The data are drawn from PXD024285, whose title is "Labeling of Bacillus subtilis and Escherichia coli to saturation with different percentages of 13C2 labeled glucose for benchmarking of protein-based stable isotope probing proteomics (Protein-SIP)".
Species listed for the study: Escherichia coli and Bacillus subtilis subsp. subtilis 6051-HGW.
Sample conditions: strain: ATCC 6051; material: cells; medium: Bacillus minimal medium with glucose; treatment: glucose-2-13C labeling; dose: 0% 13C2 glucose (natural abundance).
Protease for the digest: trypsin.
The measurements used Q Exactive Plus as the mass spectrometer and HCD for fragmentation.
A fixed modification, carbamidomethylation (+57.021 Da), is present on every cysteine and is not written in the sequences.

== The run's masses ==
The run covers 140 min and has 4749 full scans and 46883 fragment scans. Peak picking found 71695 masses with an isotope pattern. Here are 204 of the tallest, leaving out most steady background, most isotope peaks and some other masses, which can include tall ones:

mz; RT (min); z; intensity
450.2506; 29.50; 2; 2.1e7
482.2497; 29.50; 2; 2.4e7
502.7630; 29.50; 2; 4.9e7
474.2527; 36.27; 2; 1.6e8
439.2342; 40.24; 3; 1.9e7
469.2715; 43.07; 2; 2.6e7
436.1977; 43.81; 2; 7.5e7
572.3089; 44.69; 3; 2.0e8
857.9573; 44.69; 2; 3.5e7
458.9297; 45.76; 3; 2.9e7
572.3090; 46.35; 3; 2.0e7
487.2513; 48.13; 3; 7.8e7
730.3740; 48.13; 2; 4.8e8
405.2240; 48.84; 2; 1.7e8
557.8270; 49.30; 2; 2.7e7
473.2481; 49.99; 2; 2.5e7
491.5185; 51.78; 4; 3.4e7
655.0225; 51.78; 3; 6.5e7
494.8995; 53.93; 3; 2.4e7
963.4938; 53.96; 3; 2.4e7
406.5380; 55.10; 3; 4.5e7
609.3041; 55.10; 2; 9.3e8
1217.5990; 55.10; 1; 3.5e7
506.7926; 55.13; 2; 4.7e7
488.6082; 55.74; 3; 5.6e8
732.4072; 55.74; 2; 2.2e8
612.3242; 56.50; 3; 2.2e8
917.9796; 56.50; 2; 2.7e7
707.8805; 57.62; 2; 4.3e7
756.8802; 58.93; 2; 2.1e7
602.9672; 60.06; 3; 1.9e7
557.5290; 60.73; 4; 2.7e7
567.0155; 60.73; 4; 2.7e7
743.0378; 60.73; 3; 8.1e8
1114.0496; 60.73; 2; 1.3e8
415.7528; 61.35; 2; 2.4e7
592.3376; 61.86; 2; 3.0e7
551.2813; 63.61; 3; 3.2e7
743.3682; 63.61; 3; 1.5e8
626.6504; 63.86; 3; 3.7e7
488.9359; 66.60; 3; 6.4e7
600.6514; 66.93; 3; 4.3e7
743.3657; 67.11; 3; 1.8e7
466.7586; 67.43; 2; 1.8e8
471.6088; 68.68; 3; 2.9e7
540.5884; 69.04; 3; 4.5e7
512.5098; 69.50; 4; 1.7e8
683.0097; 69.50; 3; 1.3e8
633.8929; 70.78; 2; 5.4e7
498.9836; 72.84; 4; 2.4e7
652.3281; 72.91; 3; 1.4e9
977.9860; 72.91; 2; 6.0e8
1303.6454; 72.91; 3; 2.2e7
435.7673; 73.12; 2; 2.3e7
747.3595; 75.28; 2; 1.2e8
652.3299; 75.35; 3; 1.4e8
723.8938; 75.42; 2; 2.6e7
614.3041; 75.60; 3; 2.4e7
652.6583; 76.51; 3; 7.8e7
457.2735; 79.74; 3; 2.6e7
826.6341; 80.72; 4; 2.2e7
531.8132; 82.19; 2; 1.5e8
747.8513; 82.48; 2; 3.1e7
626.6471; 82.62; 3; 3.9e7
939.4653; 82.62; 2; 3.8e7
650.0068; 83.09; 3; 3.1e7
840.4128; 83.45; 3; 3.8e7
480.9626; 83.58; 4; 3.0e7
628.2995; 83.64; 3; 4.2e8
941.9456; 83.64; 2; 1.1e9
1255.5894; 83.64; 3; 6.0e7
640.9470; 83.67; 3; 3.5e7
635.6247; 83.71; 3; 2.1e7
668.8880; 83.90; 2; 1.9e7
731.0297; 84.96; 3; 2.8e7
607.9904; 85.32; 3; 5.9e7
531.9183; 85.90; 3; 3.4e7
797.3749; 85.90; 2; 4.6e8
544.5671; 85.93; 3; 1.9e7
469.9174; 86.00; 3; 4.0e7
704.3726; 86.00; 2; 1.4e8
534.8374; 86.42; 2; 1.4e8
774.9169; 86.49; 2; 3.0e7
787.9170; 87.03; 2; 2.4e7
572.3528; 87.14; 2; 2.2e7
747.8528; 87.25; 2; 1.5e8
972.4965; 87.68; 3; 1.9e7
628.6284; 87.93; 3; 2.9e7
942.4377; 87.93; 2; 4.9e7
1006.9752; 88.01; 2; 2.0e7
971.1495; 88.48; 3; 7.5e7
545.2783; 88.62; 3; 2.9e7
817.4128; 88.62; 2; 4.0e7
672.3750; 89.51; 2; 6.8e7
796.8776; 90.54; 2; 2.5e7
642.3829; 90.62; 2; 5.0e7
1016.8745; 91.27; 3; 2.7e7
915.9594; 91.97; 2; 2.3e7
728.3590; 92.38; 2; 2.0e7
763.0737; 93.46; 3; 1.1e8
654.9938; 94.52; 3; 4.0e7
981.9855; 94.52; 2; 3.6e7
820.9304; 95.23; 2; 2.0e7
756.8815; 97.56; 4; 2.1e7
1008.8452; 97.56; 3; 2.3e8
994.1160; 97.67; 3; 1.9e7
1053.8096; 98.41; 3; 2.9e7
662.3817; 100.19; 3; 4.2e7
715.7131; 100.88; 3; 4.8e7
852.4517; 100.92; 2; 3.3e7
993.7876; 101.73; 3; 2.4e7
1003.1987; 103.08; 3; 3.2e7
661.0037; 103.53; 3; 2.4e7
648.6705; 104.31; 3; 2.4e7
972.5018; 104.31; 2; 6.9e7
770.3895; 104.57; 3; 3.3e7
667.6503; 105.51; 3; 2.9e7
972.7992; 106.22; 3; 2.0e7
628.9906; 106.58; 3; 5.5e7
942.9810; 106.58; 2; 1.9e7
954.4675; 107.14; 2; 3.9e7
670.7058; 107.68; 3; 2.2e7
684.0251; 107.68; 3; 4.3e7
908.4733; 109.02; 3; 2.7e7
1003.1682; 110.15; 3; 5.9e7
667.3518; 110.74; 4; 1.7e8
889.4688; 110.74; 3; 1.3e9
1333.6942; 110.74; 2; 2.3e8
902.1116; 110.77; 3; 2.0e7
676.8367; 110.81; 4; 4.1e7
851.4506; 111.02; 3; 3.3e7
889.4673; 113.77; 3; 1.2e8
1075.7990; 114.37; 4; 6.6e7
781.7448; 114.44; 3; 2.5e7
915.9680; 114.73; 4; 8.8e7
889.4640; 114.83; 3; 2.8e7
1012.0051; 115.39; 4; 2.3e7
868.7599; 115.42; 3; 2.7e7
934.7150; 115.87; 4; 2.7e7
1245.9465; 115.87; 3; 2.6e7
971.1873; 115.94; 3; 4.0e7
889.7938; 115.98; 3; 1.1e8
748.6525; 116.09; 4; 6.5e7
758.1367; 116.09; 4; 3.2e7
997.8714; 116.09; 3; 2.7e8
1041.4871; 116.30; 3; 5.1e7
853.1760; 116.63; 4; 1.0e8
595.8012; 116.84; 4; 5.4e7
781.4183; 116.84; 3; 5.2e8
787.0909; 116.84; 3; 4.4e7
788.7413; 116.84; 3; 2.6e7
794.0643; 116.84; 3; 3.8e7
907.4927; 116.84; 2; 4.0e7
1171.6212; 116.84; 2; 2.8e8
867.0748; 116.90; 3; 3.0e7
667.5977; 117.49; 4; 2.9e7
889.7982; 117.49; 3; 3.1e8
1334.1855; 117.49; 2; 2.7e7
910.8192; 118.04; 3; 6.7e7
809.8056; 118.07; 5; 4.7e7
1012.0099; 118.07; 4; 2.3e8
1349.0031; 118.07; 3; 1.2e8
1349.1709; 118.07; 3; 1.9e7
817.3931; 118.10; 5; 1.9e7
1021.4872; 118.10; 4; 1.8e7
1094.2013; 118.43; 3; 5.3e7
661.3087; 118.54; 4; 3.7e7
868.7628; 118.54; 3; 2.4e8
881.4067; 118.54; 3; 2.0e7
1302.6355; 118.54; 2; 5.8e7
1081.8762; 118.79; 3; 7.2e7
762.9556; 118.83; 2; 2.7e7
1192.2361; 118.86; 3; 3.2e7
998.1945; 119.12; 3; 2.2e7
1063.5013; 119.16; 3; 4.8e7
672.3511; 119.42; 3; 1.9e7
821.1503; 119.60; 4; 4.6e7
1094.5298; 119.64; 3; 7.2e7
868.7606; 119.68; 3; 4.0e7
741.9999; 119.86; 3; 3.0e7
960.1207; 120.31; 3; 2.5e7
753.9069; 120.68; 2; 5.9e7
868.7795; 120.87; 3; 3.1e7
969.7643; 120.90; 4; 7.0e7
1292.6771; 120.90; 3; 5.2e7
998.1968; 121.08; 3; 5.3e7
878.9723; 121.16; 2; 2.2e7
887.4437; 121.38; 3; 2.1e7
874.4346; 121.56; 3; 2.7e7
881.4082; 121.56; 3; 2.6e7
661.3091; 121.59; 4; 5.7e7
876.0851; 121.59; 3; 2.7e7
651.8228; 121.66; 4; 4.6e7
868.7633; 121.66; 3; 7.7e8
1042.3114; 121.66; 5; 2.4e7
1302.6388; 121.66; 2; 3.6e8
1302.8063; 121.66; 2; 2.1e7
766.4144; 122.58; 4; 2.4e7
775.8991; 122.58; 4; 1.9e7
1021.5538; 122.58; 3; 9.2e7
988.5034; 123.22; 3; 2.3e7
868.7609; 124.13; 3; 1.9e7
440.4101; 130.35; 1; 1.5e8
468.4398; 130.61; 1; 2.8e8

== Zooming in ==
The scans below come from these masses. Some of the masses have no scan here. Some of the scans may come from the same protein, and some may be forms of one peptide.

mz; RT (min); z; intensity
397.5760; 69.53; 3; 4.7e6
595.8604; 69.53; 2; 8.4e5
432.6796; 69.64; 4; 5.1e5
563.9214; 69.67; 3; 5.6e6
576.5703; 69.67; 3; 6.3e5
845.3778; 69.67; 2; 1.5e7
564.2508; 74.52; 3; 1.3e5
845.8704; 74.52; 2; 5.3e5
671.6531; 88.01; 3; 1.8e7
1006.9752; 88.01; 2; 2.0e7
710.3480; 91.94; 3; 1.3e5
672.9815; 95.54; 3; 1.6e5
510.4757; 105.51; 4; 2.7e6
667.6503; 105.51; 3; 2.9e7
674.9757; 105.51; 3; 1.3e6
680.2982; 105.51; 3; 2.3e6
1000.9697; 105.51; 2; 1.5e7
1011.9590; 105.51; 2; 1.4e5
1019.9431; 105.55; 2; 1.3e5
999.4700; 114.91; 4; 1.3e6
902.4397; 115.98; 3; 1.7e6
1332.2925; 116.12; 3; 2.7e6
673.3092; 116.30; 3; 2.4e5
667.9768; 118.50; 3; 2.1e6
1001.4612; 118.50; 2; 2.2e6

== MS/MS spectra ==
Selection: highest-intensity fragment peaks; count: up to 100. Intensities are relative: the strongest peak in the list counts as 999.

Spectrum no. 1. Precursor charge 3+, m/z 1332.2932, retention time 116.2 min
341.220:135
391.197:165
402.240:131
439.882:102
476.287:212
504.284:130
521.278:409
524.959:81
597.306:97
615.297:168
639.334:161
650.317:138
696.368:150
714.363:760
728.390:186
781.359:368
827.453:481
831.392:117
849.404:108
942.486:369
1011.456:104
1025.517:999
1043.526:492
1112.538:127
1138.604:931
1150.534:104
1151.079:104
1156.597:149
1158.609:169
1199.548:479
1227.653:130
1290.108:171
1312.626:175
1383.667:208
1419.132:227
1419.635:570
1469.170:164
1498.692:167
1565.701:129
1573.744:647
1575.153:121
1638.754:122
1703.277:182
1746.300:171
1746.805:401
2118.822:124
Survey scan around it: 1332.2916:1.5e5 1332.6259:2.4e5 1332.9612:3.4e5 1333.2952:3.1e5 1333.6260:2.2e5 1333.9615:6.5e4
Peak labels: y5 (521.278); y6 (650.317); y7 (781.359); y9 (1011.456); y11 (1199.548); y12 (1312.626); y13 (1383.667); y14 (1498.692); y22++ (1150.534); y27++ (1419.132); y30++ (1573.744); y33++ (1746.300); b4 (341.220); b5 (504.284); b8 (849.404); b11 (1158.609); b8-H2O (831.392); a5 (476.287); y27++ isotope (1419.635); y33++ isotope (1746.805)
Interpretation: GILGYSEEPLVSGDYN[Deamidated]GNKNSSTIDALSTMVMEGSMVK - favoured; alternatively GILGYSEEPLVSGDYNGNKN[Deamidated]SSTIDALSTMVMEGSMVK - outside chance; alternatively GILGYSEEPLVSGDYNGN[Deamidated]KNSSTIDALSTMVMEGSMVK - outside chance
Protein: Glyceraldehyde-3-phosphate dehydrogenase 1 (gapA, P09124), if the peptide is right

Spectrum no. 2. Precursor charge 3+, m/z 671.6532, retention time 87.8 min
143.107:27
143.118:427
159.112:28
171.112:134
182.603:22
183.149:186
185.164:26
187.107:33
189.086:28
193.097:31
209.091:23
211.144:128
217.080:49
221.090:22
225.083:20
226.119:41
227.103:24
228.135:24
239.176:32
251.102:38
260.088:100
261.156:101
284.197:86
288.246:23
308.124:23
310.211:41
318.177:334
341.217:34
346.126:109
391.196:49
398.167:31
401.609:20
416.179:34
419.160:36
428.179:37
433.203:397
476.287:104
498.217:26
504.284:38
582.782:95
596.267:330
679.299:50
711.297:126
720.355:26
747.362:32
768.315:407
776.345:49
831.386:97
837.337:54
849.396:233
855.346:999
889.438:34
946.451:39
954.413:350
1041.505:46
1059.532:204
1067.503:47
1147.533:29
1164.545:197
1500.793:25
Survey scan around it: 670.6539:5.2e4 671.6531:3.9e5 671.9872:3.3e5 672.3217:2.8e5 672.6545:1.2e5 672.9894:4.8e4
Peak labels: y2 (261.156); y3 (318.177); y4 (433.203); y5 (596.267); y6 (711.297); y7 (768.315); y8 (855.346); y8++ (428.179); y9 (954.413); y10 (1067.503); y11 (1164.545); y11++ (582.782); b2 (171.112); b3 (284.197); b4 (341.217); b5 (504.284); b7 (720.355); b8 (849.396); b9 (946.451); b10 (1059.532); y4-NH3 (416.179); y8-H2O (837.337); y11-NH3 (1147.533); b8-H2O (831.386); a2 (143.118); a5 (476.287); internal VS-CO (159.112); internal PL-CO (183.149); internal VS (187.107); internal SE-CO (189.086); internal GY-CO (193.097); internal EP-H2O (209.091); internal PL (211.144); internal SE (217.080); internal GY (221.090); internal EP (227.103); internal YS (251.102); internal SGD (260.088); internal GYS (308.124); internal PLV (310.211); internal SEE (346.126)
Interpretation: GILGYSEEPLVSGDYN[Deamidated]GNK - secure
Protein: Glyceraldehyde-3-phosphate dehydrogenase 1 (gapA, P09124)

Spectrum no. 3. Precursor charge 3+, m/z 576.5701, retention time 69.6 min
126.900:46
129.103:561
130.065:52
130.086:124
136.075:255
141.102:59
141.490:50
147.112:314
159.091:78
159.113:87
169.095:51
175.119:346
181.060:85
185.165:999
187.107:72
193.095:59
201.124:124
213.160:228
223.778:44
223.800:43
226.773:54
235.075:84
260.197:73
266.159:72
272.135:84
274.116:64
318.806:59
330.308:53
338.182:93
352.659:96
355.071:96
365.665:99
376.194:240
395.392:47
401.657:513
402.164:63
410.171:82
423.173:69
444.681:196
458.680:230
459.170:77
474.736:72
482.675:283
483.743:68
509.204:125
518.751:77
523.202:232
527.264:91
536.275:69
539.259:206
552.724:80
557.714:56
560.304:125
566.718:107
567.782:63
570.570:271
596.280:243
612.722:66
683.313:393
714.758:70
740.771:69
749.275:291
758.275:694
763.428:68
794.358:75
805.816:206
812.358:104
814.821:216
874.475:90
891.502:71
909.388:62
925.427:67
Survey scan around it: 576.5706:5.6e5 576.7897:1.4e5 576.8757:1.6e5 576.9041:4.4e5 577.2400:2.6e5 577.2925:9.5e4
Peak labels: y1 (175.119); y3 (376.194); y4 (539.259); y5 (596.280); y6 (683.313); y7 (812.358); y11++ (714.758); y12++ (758.275); y13++ (814.821); b2 (213.160); y2-NH3 (272.135); y10-H2O++ (612.722); y12-H2O++ (749.275); y13-H2O++ (805.816); a2 (185.165); precursor-H2O+++ (570.570); internal IS (201.124); Y immonium (136.075); W immonium (159.091)
Interpretation: VISWYDNESGYSNR + a calcium ion in place of two protons (+37.947 Da) (site open) - probable
Protein: Glyceraldehyde-3-phosphate dehydrogenase 1 (gapA, P09124)

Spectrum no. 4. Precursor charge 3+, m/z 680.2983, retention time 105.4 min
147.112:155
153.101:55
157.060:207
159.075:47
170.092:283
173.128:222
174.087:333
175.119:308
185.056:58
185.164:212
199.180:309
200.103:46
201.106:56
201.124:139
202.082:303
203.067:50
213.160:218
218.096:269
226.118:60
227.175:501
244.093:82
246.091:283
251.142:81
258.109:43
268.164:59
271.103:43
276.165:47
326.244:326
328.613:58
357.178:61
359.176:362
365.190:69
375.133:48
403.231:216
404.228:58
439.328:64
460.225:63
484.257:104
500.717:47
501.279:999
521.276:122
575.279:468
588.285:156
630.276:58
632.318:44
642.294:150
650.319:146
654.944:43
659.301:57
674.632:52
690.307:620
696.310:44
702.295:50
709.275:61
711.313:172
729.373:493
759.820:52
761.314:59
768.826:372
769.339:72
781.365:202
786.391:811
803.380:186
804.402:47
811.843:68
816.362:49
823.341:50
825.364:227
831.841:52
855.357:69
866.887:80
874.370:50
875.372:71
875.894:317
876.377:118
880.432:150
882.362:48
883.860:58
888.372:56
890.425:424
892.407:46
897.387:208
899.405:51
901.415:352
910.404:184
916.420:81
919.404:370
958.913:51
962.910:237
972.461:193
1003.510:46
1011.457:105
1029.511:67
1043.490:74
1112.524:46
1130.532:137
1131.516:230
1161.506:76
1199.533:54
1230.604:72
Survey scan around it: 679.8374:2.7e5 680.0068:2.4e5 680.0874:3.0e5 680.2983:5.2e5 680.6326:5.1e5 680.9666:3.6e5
Peak labels: y1 (147.112); y5 (521.276); y6 (650.319); y7 (781.365); y8 (880.432); y9 (1011.457); y10 (1112.524); y11 (1199.533); y14++ (768.826); y15++ (825.364); y16++ (875.894); y17++ (919.404); y18++ (962.910); b2 (202.082); y6-H2O (632.318); y14-H2O++ (759.820); y15-H2O++ (816.362); y16-H2O++ (866.887); y17-H2O++ (910.404); b2-NH3 (185.056); b3-H2O (271.103); a2 (174.087); precursor-NH3+++ (674.632)
Interpretation: NSSTIDALSTMVMEGSMVK + a calcium ion in place of two protons (+37.947 Da) (site open) - probable
Protein: Glyceraldehyde-3-phosphate dehydrogenase 1 (gapA, P09124)

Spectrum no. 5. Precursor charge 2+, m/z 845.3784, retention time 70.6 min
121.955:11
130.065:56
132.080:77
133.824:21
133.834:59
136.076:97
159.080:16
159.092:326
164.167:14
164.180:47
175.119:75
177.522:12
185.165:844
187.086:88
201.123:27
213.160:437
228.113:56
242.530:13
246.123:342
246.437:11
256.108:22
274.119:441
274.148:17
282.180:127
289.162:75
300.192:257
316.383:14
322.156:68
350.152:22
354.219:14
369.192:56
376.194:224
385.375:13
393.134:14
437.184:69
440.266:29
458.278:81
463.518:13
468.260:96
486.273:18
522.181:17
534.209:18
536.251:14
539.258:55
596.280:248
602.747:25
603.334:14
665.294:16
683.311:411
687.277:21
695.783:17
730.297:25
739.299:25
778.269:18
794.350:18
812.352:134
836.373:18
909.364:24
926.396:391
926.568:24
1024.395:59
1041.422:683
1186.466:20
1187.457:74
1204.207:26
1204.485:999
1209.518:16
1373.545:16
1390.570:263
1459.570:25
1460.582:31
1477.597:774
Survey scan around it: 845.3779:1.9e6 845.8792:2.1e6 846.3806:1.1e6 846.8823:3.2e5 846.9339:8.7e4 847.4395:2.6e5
Against scan 3, the neutral mass is about 37.95 Da lighter. Shared peaks include that scan's b2, y1, y3, y4, y5, y6 and y7. Shifted by that mass, divided by the ion's charge: scan 3's y11++ to 695.783, y12++ to 739.299.
Peak labels: y1 (175.119); y2 (289.162); y3 (376.194); y4 (539.258); y5 (596.280); y6 (683.311); y7 (812.352); y8 (926.396); y9 (1041.422); y10 (1204.485); y10++ (602.747); y11 (1390.570); y11++ (695.783); y12 (1477.597); y12++ (739.299); b2 (213.160); b3 (300.192); b4 (486.273); y6-H2O (665.294); y7-H2O (794.350); y8-NH3 (909.364); y9-NH3 (1024.395); y10-H2O (1186.466); y10-NH3 (1187.457); y11-NH3 (1373.545); y11-NH3++ (687.277); y12-NH3 (1460.582); y12-H2O++ (730.297); b3-H2O (282.180); b4-H2O (468.260); a2 (185.165); a4 (458.278); precursor-H2O++ (836.373); internal IS (201.123); internal SW-CO (246.123); internal SW-H2O (256.108); internal SW (274.119); internal WY-CO (322.156); internal WY (350.152); internal SWY (437.184); internal YDNE (522.181); Y immonium (136.076); W immonium (159.092)
Interpretation: VISWYDNESGYSNR - secure
Protein: Glyceraldehyde-3-phosphate dehydrogenase 1 (gapA, P09124)

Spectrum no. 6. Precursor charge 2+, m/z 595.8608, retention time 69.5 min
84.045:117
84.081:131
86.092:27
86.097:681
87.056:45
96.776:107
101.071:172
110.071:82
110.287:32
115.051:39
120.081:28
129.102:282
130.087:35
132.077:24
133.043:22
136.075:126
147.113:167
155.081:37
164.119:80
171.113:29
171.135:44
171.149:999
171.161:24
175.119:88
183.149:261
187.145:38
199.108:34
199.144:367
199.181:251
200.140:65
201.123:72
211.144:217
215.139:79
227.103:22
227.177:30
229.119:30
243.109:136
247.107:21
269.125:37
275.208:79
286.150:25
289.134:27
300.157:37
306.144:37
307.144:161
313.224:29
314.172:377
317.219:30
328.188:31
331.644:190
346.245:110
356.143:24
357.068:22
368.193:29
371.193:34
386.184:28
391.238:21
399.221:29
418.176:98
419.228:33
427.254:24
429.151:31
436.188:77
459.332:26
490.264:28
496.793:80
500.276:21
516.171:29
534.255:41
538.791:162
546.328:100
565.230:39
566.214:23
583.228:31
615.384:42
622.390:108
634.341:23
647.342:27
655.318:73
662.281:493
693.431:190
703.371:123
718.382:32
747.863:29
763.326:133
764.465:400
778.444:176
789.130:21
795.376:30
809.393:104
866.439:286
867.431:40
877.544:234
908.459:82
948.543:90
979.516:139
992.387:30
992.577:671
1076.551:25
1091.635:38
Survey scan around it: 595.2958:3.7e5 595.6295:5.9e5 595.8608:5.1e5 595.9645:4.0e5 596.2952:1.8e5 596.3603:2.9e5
Peak labels: y1 (147.113); y2 (275.208); y3 (346.245); y4 (459.332); y5 (622.390); y6 (693.431); y7 (764.465); y8 (877.544); y9 (992.577); y9++ (496.793); y10 (1091.635); y10++ (546.328); b2 (199.144); b3 (314.172); b4 (427.254); y1-H2O (129.102); y1-NH3 (130.087); a2 (171.149); internal AK (200.140); internal DL-CO (201.123); internal DL (229.119); internal DLA (300.157); internal AAY (306.144); internal IAK (313.224); internal VDL (328.188); internal DLAA (371.193); internal VDLA (399.221); internal LAAY (419.228); K-NH3 immonium (84.081); L/I immonium (86.097); Y immonium (136.075)
Interpretation: VVDLAAYIAKK - secure
Protein: Glyceraldehyde-3-phosphate dehydrogenase 1 (gapA, P09124)
Probably co-isolated: GGQAVYNALGLK, 2+, precursor 595.83. Ions: b2 (115.051); b3 (243.109); y3 (317.219); y6 (615.384); y7 (778.444)

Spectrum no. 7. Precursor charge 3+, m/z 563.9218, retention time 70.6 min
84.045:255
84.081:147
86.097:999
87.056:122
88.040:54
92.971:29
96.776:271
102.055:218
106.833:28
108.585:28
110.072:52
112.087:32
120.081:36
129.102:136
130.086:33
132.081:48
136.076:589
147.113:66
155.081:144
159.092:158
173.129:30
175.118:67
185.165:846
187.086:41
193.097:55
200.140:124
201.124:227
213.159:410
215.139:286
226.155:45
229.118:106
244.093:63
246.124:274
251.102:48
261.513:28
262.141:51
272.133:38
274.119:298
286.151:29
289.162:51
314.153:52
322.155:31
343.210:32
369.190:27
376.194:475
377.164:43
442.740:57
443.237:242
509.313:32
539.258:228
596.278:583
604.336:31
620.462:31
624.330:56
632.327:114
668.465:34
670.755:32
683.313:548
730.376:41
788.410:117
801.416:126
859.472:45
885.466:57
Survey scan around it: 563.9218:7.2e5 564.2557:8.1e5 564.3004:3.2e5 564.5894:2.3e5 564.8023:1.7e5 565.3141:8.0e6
Same neutral mass as scan 5, in a different charge state and at about the same time. The peaks in common include that scan's b2, y1, y2, y3, y4, y5 and y6.
Peak labels: y1 (175.118); y2 (289.162); y3 (376.194); y4 (539.258); y5 (596.278); y6 (683.313); b2 (213.159); y2-NH3 (272.133); a2 (185.165); internal IS-CO (173.129); internal IS (201.124); internal NE (244.093); internal SW-CO (246.124); internal YS (251.102); internal SW (274.119); E-H2O immonium (84.045); L/I immonium (86.097); N immonium (87.056); D immonium (88.040); E immonium (102.055); R-NH3 immonium (112.087); Y immonium (136.076); W immonium (159.092)
Interpretation: VISWYDNESGYSNR - secure
Protein: Glyceraldehyde-3-phosphate dehydrogenase 1 (gapA, P09124)

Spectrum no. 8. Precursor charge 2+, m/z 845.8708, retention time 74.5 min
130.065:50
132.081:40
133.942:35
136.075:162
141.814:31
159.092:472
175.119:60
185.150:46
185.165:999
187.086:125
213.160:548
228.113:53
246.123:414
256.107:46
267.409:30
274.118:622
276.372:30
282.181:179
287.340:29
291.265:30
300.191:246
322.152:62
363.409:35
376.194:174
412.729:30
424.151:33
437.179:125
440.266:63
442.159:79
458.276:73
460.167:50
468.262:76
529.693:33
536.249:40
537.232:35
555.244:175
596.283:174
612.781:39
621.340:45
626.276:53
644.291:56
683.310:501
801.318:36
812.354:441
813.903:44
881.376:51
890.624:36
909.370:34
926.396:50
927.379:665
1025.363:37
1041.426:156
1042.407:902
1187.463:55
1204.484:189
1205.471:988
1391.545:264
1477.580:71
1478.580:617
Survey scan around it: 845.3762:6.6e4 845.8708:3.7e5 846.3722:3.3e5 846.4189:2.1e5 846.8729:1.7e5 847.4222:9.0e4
Compared with scan 7, the neutral mass is about 0.98 Da heavier. Recurring here: scan 7's b2, y1, y3, y5 and y6.
Peak labels: y1 (175.119); y3 (376.194); y5 (596.283); y6 (683.310); y7 (812.354); y8 (927.379); y9 (1042.407); y10 (1205.471); y11 (1391.545); y12 (1478.580); b2 (213.160); b3 (300.191); y8-H2O (909.370); y10-H2O (1187.463); b3-H2O (282.181); b4-H2O (468.262); a2 (185.165); internal SW-CO (246.123); internal SW-H2O (256.107); internal SW (274.118); internal SWY (437.179); Y immonium (136.075); W immonium (159.092)
Interpretation: VISWYDN[Deamidated]ESGYSNR - secure
Protein: Glyceraldehyde-3-phosphate dehydrogenase 1 (gapA, P09124)

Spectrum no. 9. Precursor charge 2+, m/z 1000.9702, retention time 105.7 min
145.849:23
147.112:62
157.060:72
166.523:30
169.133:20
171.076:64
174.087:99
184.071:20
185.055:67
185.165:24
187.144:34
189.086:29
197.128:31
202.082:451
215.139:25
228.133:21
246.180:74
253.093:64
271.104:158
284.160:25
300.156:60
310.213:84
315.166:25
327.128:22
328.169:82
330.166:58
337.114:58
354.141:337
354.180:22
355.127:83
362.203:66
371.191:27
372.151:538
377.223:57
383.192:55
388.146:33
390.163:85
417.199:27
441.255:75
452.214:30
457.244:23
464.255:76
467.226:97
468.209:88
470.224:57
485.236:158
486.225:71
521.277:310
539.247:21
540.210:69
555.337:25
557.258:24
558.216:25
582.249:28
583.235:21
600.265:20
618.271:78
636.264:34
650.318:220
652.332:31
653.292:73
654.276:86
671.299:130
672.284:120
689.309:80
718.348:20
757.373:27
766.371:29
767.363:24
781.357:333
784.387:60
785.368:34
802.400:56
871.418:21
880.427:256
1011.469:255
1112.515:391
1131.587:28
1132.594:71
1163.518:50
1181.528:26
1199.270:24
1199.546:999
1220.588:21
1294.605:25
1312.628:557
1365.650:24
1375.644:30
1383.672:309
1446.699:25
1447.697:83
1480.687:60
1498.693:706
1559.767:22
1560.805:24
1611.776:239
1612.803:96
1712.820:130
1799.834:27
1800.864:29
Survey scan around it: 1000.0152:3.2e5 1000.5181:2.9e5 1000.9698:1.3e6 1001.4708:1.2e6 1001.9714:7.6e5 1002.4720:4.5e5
Relative to scan 4, this peptide measures about 37.95 Da lighter. Shared peaks include scan 4's y1, y5, y6, y7, y8, y9, y10 and y11.
Peak labels: y1 (147.112); y2 (246.180); y3 (377.223); y4 (464.255); y5 (521.277); y6 (650.318); y7 (781.357); y8 (880.427); y9 (1011.469); y10 (1112.515); y11 (1199.546); y12 (1312.628); y13 (1383.672); y14 (1498.693); y15 (1611.776); y16 (1712.820); y17 (1799.834); b2 (202.082); b4 (390.163); b6 (618.271); b7 (689.309); b8 (802.400); b12 (1220.588); b14 (1480.687); y11-H2O (1181.528); y12-H2O (1294.605); y13-H2O (1365.650); b2-H2O (184.071); b2-NH3 (185.055); b3-H2O (271.104); b4-H2O (372.151); b5-H2O (485.236); b5-NH3 (486.225); b7-H2O (671.299); b7-NH3 (672.284); b8-H2O (784.387); b8-NH3 (785.368); b9-H2O (871.418); a2 (174.087); internal ST-H2O (171.076); internal TI-CO (187.144); internal ST (189.086); internal TI-H2O (197.128); internal TI (215.139); internal IDA (300.156); internal TID (330.166); internal STID (417.199)
Interpretation: NSSTIDALSTMVMEGSMVK - secure
Protein: Glyceraldehyde-3-phosphate dehydrogenase 1 (gapA, P09124)

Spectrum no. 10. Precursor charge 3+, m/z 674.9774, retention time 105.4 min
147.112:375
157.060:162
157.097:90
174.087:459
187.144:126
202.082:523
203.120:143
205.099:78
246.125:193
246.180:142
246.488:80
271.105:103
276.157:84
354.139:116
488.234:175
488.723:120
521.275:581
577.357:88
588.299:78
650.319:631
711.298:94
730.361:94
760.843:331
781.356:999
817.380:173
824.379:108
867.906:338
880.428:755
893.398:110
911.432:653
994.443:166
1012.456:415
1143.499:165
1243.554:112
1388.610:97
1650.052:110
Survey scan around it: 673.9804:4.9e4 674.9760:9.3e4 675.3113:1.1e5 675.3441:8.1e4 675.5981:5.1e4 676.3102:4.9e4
Against scan 9, this peptide measures about 21.98 Da heavier. The peaks in common include that scan's b2, y1, y2, y5, y6, y7 and y8. Moved by the same mass: that scan's b7 to 711.298, b8 to 824.379.
Peak labels: y1 (147.112); y2 (246.180); y5 (521.275); y6 (650.319); y7 (781.356); y8 (880.428); y14++ (760.843); y15++ (817.380); y16++ (867.906); y17++ (911.432); b2 (202.082); b7 (711.298); b8 (824.379); b10 (1012.456); b11 (1143.499); b3-H2O (271.105); b9-H2O (893.398); b10-H2O (994.443); a2 (174.087)
Interpretation: NSSTIDALSTMVMEGSMVK with a sodium ion in place of a proton (+21.982 Da); the site is not settled - probable
Protein: Glyceraldehyde-3-phosphate dehydrogenase 1 (gapA, P09124)

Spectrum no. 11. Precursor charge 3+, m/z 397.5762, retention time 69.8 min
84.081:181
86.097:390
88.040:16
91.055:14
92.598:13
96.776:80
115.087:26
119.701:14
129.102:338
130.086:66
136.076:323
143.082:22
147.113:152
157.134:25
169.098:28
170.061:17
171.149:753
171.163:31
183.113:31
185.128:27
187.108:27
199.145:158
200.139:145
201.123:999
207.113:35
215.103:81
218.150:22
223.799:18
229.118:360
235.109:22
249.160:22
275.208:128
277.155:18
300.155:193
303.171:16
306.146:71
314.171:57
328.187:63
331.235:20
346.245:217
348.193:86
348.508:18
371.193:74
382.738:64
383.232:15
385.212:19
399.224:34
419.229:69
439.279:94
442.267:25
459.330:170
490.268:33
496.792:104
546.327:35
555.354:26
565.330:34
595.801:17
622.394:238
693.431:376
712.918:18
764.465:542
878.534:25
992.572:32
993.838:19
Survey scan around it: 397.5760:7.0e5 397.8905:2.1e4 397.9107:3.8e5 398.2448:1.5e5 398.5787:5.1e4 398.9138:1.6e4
The same neutral mass as scan 6, at another charge and at about the same time. Shared peaks include scan 6's y3, y4, y5, y6, y7, y9, y9++ and y10++.
Peak labels: y1 (147.113); y2 (275.208); y3 (346.245); y4 (459.330); y5 (622.394); y6 (693.431); y7 (764.465); y7++ (382.738); y8++ (439.279); y9 (992.572); y9++ (496.792); y10++ (546.327); b2 (199.145); b3 (314.171); y1-H2O (129.102); y1-NH3 (130.086); a2 (171.149); internal AA-CO (115.087); internal AA (143.082); internal LA-CO (157.134); internal LA (185.128); internal VD-CO (187.108); internal AK (200.139); internal DL-CO (201.123); internal AY-CO (207.113); internal VD (215.103); internal DL (229.118); internal AY (235.109); internal YI-CO (249.160); internal YI (277.155); internal DLA (300.155); internal AAY (306.146); internal VDL (328.187); internal AYI (348.193); internal DLAA (371.193); internal VDLA (399.224); internal LAAY (419.229); K-NH3 immonium (84.081); L/I immonium (86.097); D immonium (88.040); Y immonium (136.076)
Interpretation: VVDLAAYIAKK - secure
Protein: Glyceraldehyde-3-phosphate dehydrogenase 1 (gapA, P09124)

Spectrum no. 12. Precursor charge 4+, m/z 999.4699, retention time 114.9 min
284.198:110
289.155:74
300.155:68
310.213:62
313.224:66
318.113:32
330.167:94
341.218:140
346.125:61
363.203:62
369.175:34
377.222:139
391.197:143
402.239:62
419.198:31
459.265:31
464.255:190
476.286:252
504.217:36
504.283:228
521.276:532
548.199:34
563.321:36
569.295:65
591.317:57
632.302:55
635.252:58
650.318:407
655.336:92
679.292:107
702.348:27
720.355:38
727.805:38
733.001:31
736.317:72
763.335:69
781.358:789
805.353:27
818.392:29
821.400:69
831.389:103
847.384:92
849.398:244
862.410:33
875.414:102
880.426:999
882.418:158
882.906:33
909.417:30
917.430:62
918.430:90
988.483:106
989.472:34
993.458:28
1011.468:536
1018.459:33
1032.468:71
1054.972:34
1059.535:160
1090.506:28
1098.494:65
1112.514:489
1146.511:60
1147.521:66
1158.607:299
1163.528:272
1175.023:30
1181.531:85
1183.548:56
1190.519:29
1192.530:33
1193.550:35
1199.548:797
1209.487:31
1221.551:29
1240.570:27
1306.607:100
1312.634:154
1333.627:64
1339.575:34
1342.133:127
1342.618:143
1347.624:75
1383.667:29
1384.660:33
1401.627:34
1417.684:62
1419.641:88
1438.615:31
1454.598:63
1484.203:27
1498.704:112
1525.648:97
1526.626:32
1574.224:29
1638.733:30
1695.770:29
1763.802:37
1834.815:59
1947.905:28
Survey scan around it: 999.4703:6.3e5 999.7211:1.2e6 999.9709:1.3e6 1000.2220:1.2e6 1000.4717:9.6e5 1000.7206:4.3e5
Against scan 2, the neutral mass is about 1981.91 Da heavier. Recurring here: scan 2's b3, b4, b5, b7, b8 and b10.
Peak labels: y3 (377.222); y4 (464.255); y5 (521.276); y6 (650.318); y7 (781.358); y8 (880.426); y9 (1011.468); y10 (1112.514); y11 (1199.548); y12 (1312.634); y13 (1383.667); y14 (1498.704); b3 (284.198); b4 (341.218); b5 (504.283); b6 (591.317); b7 (720.355); b8 (849.398); b10 (1059.535); b11 (1158.607); b14 (1417.684); b16 (1695.770); b25++ (1306.607); b26++ (1342.133); y6-H2O (632.302); y8-H2O (862.410); y9-H2O (993.458); y11-H2O (1181.531); b7-H2O (702.348); b8-H2O (831.389); b23-H2O++ (1183.548); b24-NH3++ (1240.570); b29-NH3++ (1484.203); a4 (313.224); a5 (476.286); a6 (563.321); a8 (821.400); internal IDA (300.155); internal PLV (310.213); internal MEG (318.113); internal TID (330.167); internal SEE (346.125); internal STMV (419.198); internal PLVSGD (569.295); y13 isotope (1384.660)
Interpretation: GILGYSEEPLVSGDYN[Deamidated]GNKNSSTIDALSTMVMEGSMVK - favoured; alternatively GILGYSEEPLVSGDYNGN[Deamidated]KNSSTIDALSTMVMEGSMVK - outside chance; alternatively GILGYSEEPLVSGDYNGNKN[Deamidated]SSTIDALSTMVMEGSMVK - outside chance
Protein: Glyceraldehyde-3-phosphate dehydrogenase 1 (gapA, P09124)

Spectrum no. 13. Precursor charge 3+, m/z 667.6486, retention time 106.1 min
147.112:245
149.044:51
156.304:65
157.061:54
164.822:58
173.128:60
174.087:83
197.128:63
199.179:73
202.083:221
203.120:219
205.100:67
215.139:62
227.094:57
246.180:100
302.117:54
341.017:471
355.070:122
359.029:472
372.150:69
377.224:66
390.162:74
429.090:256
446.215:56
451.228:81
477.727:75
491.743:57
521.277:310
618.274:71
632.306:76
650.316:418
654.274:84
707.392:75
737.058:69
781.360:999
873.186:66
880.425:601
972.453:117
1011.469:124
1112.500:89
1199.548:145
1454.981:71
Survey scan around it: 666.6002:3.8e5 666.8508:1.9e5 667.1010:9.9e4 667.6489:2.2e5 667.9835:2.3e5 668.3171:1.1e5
Same neutral mass as scan 9, at another charge and at about the same time. Shared peaks include scan 9's y3, y5, y6, y7, y8, y9, y10 and y11.
Peak labels: y1 (147.112); y2 (246.180); y3 (377.224); y5 (521.277); y6 (650.316); y7 (781.360); y8 (880.425); y9 (1011.469); y10 (1112.500); y11 (1199.548); b2 (202.083); b4 (390.162); b6 (618.274); y6-H2O (632.306); b4-H2O (372.150); b10-H2O (972.453); a2 (174.087); internal TI-H2O (197.128); internal TI (215.139)
Interpretation: NSSTIDALSTMVMEGSMVK - secure
Protein: Glyceraldehyde-3-phosphate dehydrogenase 1 (gapA, P09124)

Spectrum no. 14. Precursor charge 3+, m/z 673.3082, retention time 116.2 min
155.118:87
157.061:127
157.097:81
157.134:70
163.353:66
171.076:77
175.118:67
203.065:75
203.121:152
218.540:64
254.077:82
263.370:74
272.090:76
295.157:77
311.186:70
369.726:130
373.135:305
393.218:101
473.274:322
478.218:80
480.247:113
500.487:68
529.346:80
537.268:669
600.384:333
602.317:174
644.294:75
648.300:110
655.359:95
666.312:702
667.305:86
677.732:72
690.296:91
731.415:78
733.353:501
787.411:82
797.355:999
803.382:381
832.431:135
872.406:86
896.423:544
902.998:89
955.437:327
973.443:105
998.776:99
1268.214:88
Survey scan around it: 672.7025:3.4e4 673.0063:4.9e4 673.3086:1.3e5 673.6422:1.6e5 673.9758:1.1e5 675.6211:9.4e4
Peak labels: y3 (393.218); y4 (480.247); y5 (537.268); y6 (666.312); y7 (797.355); y8 (896.423); b2 (203.065); b7 (690.296); b8 (803.382); y5-CH4SO (473.274); y6-CH4SO (602.317); y6-H2O (648.300); y7-CH4SO (733.353); b3-H2O (272.090); b4-H2O (373.135); b9-H2O (872.406); b10-H2O (973.443); precursor-H2O+++ (667.305)
Interpretation: N[Deamidated]SSTIDALSTMVMEGSM[Oxidation]VK - secure
Protein: Glyceraldehyde-3-phosphate dehydrogenase 1 (gapA, P09124)

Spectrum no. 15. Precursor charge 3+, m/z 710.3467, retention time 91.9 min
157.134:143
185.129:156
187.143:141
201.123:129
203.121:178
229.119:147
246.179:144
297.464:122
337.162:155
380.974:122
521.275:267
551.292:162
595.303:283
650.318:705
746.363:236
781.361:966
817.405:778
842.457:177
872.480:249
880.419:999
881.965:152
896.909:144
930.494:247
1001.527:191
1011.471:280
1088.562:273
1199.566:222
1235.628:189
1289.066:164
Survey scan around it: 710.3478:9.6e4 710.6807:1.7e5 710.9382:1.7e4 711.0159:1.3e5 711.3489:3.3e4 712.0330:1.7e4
Relative to scan 9, the neutral mass is about 128.09 Da heavier. Recurring here: that scan's y2, y5, y6, y7, y8, y9 and y11. Moved by the same mass: that scan's b6 to 746.363 (b7 here), b7 to 817.405 (b8 here), b8 to 930.494 (b9 here).
Peak labels: y2 (246.179); y5 (521.275); y6 (650.318); y7 (781.361); y8 (880.419); y9 (1011.471); y11 (1199.566); b7 (746.363); b8 (817.405); b9 (930.494); internal AL-CO (157.134); internal AL (185.129); internal LS (201.123); internal ID (229.119)
Interpretation: KNSSTIDALSTMVMEGSMVK - probable
Protein: Glyceraldehyde-3-phosphate dehydrogenase 1 (gapA, P09124)

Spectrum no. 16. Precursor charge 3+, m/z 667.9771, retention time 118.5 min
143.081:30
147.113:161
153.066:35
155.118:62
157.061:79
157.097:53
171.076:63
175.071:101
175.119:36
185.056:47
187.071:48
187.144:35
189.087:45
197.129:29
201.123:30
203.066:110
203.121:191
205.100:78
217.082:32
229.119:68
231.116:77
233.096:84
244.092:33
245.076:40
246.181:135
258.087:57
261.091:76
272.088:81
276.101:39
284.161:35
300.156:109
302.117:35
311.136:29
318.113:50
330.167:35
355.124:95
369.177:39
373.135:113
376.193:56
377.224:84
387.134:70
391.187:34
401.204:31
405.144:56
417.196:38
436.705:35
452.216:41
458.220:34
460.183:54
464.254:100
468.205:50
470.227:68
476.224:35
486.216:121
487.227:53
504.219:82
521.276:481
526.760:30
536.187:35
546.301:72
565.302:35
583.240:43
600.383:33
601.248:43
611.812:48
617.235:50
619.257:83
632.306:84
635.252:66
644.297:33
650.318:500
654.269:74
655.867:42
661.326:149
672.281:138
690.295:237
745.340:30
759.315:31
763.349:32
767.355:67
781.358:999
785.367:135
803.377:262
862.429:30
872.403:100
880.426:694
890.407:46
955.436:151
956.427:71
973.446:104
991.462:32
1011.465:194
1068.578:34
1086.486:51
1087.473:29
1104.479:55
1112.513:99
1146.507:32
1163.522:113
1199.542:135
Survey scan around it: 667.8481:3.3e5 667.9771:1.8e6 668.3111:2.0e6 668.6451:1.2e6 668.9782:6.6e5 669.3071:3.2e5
Relative to scan 9, this peptide measures about 0.98 Da heavier. The peaks in common include that scan's y4, y5, y6, y7, y8, y9, y10 and y11. Shifted by that mass: that scan's b2 to 203.066, b6 to 619.257, b7 to 690.295, b8 to 803.377.
Peak labels: y1 (147.113); y2 (246.181); y3 (377.224); y4 (464.254); y5 (521.276); y6 (650.318); y7 (781.358); y7++ (391.187); y8 (880.426); y9 (1011.465); y10 (1112.513); y11 (1199.542); b2 (203.066); b6 (619.257); b7 (690.295); b8 (803.377); b9 (890.407); b10 (991.462); y6-H2O (632.306); y7-H2O (763.349); b2-H2O (185.056); b3-H2O (272.088); b4-H2O (373.135); b5-H2O (486.216); b6-H2O (601.248); b7-H2O (672.281); b8-H2O (785.367); b9-H2O (872.403); b10-H2O (973.446); b11-H2O (1104.479); a2 (175.071); internal ST-H2O (171.076); internal DA (187.071); internal ST (189.087); internal LS (201.123); internal MV-CO (203.121); internal TM-CO (205.100); internal ID (229.119); internal MV (231.116); internal TM (233.096); internal ME (261.091); internal GSM (276.101); internal IDA (300.156); internal MEG (318.113); internal TID (330.167); internal TIDA (401.204); internal MEGS (405.144); internal STID (417.196)
Interpretation: N[Deamidated]SSTIDALSTMVMEGSMVK - secure
Protein: Glyceraldehyde-3-phosphate dehydrogenase 1 (gapA, P09124)

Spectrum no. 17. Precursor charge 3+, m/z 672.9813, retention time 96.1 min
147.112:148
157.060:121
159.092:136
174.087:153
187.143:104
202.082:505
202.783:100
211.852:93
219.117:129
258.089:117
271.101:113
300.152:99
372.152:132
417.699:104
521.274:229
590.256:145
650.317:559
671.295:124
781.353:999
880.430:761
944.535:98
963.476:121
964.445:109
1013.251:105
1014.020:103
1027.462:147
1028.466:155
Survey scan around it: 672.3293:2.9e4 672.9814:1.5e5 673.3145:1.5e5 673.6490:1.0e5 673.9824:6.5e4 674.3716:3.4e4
Compared with scan 9, this peptide measures about 16.00 Da heavier. Shared peaks include that scan's b2, y1, y5, y6, y7 and y8. Moved by the same mass: scan 9's y9 to 1027.462.
Peak labels: y1 (147.112); y5 (521.274); y6 (650.317); y7 (781.353); y8 (880.430); y9 (1027.462); b2 (202.082); b3-H2O (271.101); b4-H2O (372.152); b7-H2O (671.295); a2 (174.087); internal IDA (300.152); y9 isotope (1028.466)
Interpretation: NSSTIDALSTM[Oxidation]VMEGSMVK - probable
Protein: Glyceraldehyde-3-phosphate dehydrogenase 1 (gapA, P09124)

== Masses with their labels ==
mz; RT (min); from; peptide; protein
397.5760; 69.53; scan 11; VVDLAAYIAKK; gapA
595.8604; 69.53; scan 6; VVDLAAYIAKK; gapA
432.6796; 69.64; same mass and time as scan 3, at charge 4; VISWYDNESGYSNR, carrying a calcium ion in place of two protons (+37.947 Da) at an undetermined site; gapA
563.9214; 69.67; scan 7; VISWYDNESGYSNR; gapA
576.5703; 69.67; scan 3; VISWYDNESGYSNR plus a calcium ion in place of two protons (+37.947 Da), site not determined; gapA
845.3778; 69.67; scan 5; VISWYDNESGYSNR; gapA
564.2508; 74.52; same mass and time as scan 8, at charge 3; VISWYDN[Deamidated]ESGYSNR; gapA
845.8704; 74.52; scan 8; VISWYDN[Deamidated]ESGYSNR; gapA
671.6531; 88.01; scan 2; GILGYSEEPLVSGDYN[Deamidated]GNK; gapA
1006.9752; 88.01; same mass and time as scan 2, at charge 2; GILGYSEEPLVSGDYN[Deamidated]GNK; gapA
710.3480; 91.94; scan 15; KNSSTIDALSTMVMEGSMVK; gapA
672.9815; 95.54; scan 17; NSSTIDALSTM[Oxidation]VMEGSMVK; gapA
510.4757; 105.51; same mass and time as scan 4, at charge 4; NSSTIDALSTMVMEGSMVK with a calcium ion in place of two protons (+37.947 Da) (unlocalised); gapA
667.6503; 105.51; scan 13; NSSTIDALSTMVMEGSMVK; gapA
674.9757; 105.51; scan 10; NSSTIDALSTMVMEGSMVK with a sodium ion in place of a proton (+21.982 Da) (unlocalised); gapA
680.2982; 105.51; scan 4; NSSTIDALSTMVMEGSMVK with a calcium ion in place of two protons (+37.947 Da); the site is not settled; gapA
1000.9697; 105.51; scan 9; NSSTIDALSTMVMEGSMVK; gapA
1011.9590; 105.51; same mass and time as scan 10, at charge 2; NSSTIDALSTMVMEGSMVK, carrying a sodium ion in place of a proton (+21.982 Da) at an undetermined site; gapA
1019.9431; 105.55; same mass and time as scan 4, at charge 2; NSSTIDALSTMVMEGSMVK, carrying a calcium ion in place of two protons (+37.947 Da) at an undetermined site; gapA
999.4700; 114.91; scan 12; GILGYSEEPLVSGDYN[Deamidated]GNKNSSTIDALSTMVMEGSMVK (site uncertain); gapA
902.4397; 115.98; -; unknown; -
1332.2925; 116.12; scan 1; GILGYSEEPLVSGDYN[Deamidated]GNKNSSTIDALSTMVMEGSMVK (uncertain); gapA, if the peptide is right
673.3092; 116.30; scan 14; N[Deamidated]SSTIDALSTMVMEGSM[Oxidation]VK; gapA
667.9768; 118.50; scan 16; N[Deamidated]SSTIDALSTMVMEGSMVK; gapA
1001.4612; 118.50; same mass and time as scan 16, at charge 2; N[Deamidated]SSTIDALSTMVMEGSMVK; gapA

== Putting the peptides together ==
- Scans 2, 3, 4, 5, 6, 7, 8, 9, 10, 11, 12, 13, 14, 15, 16 and 17: 6 peptides of Glyceraldehyde-3-phosphate dehydrogenase 1 (gapA, P09124). These scans cover residues 271-333 of its 335 residues. Scan 1 may belong here too.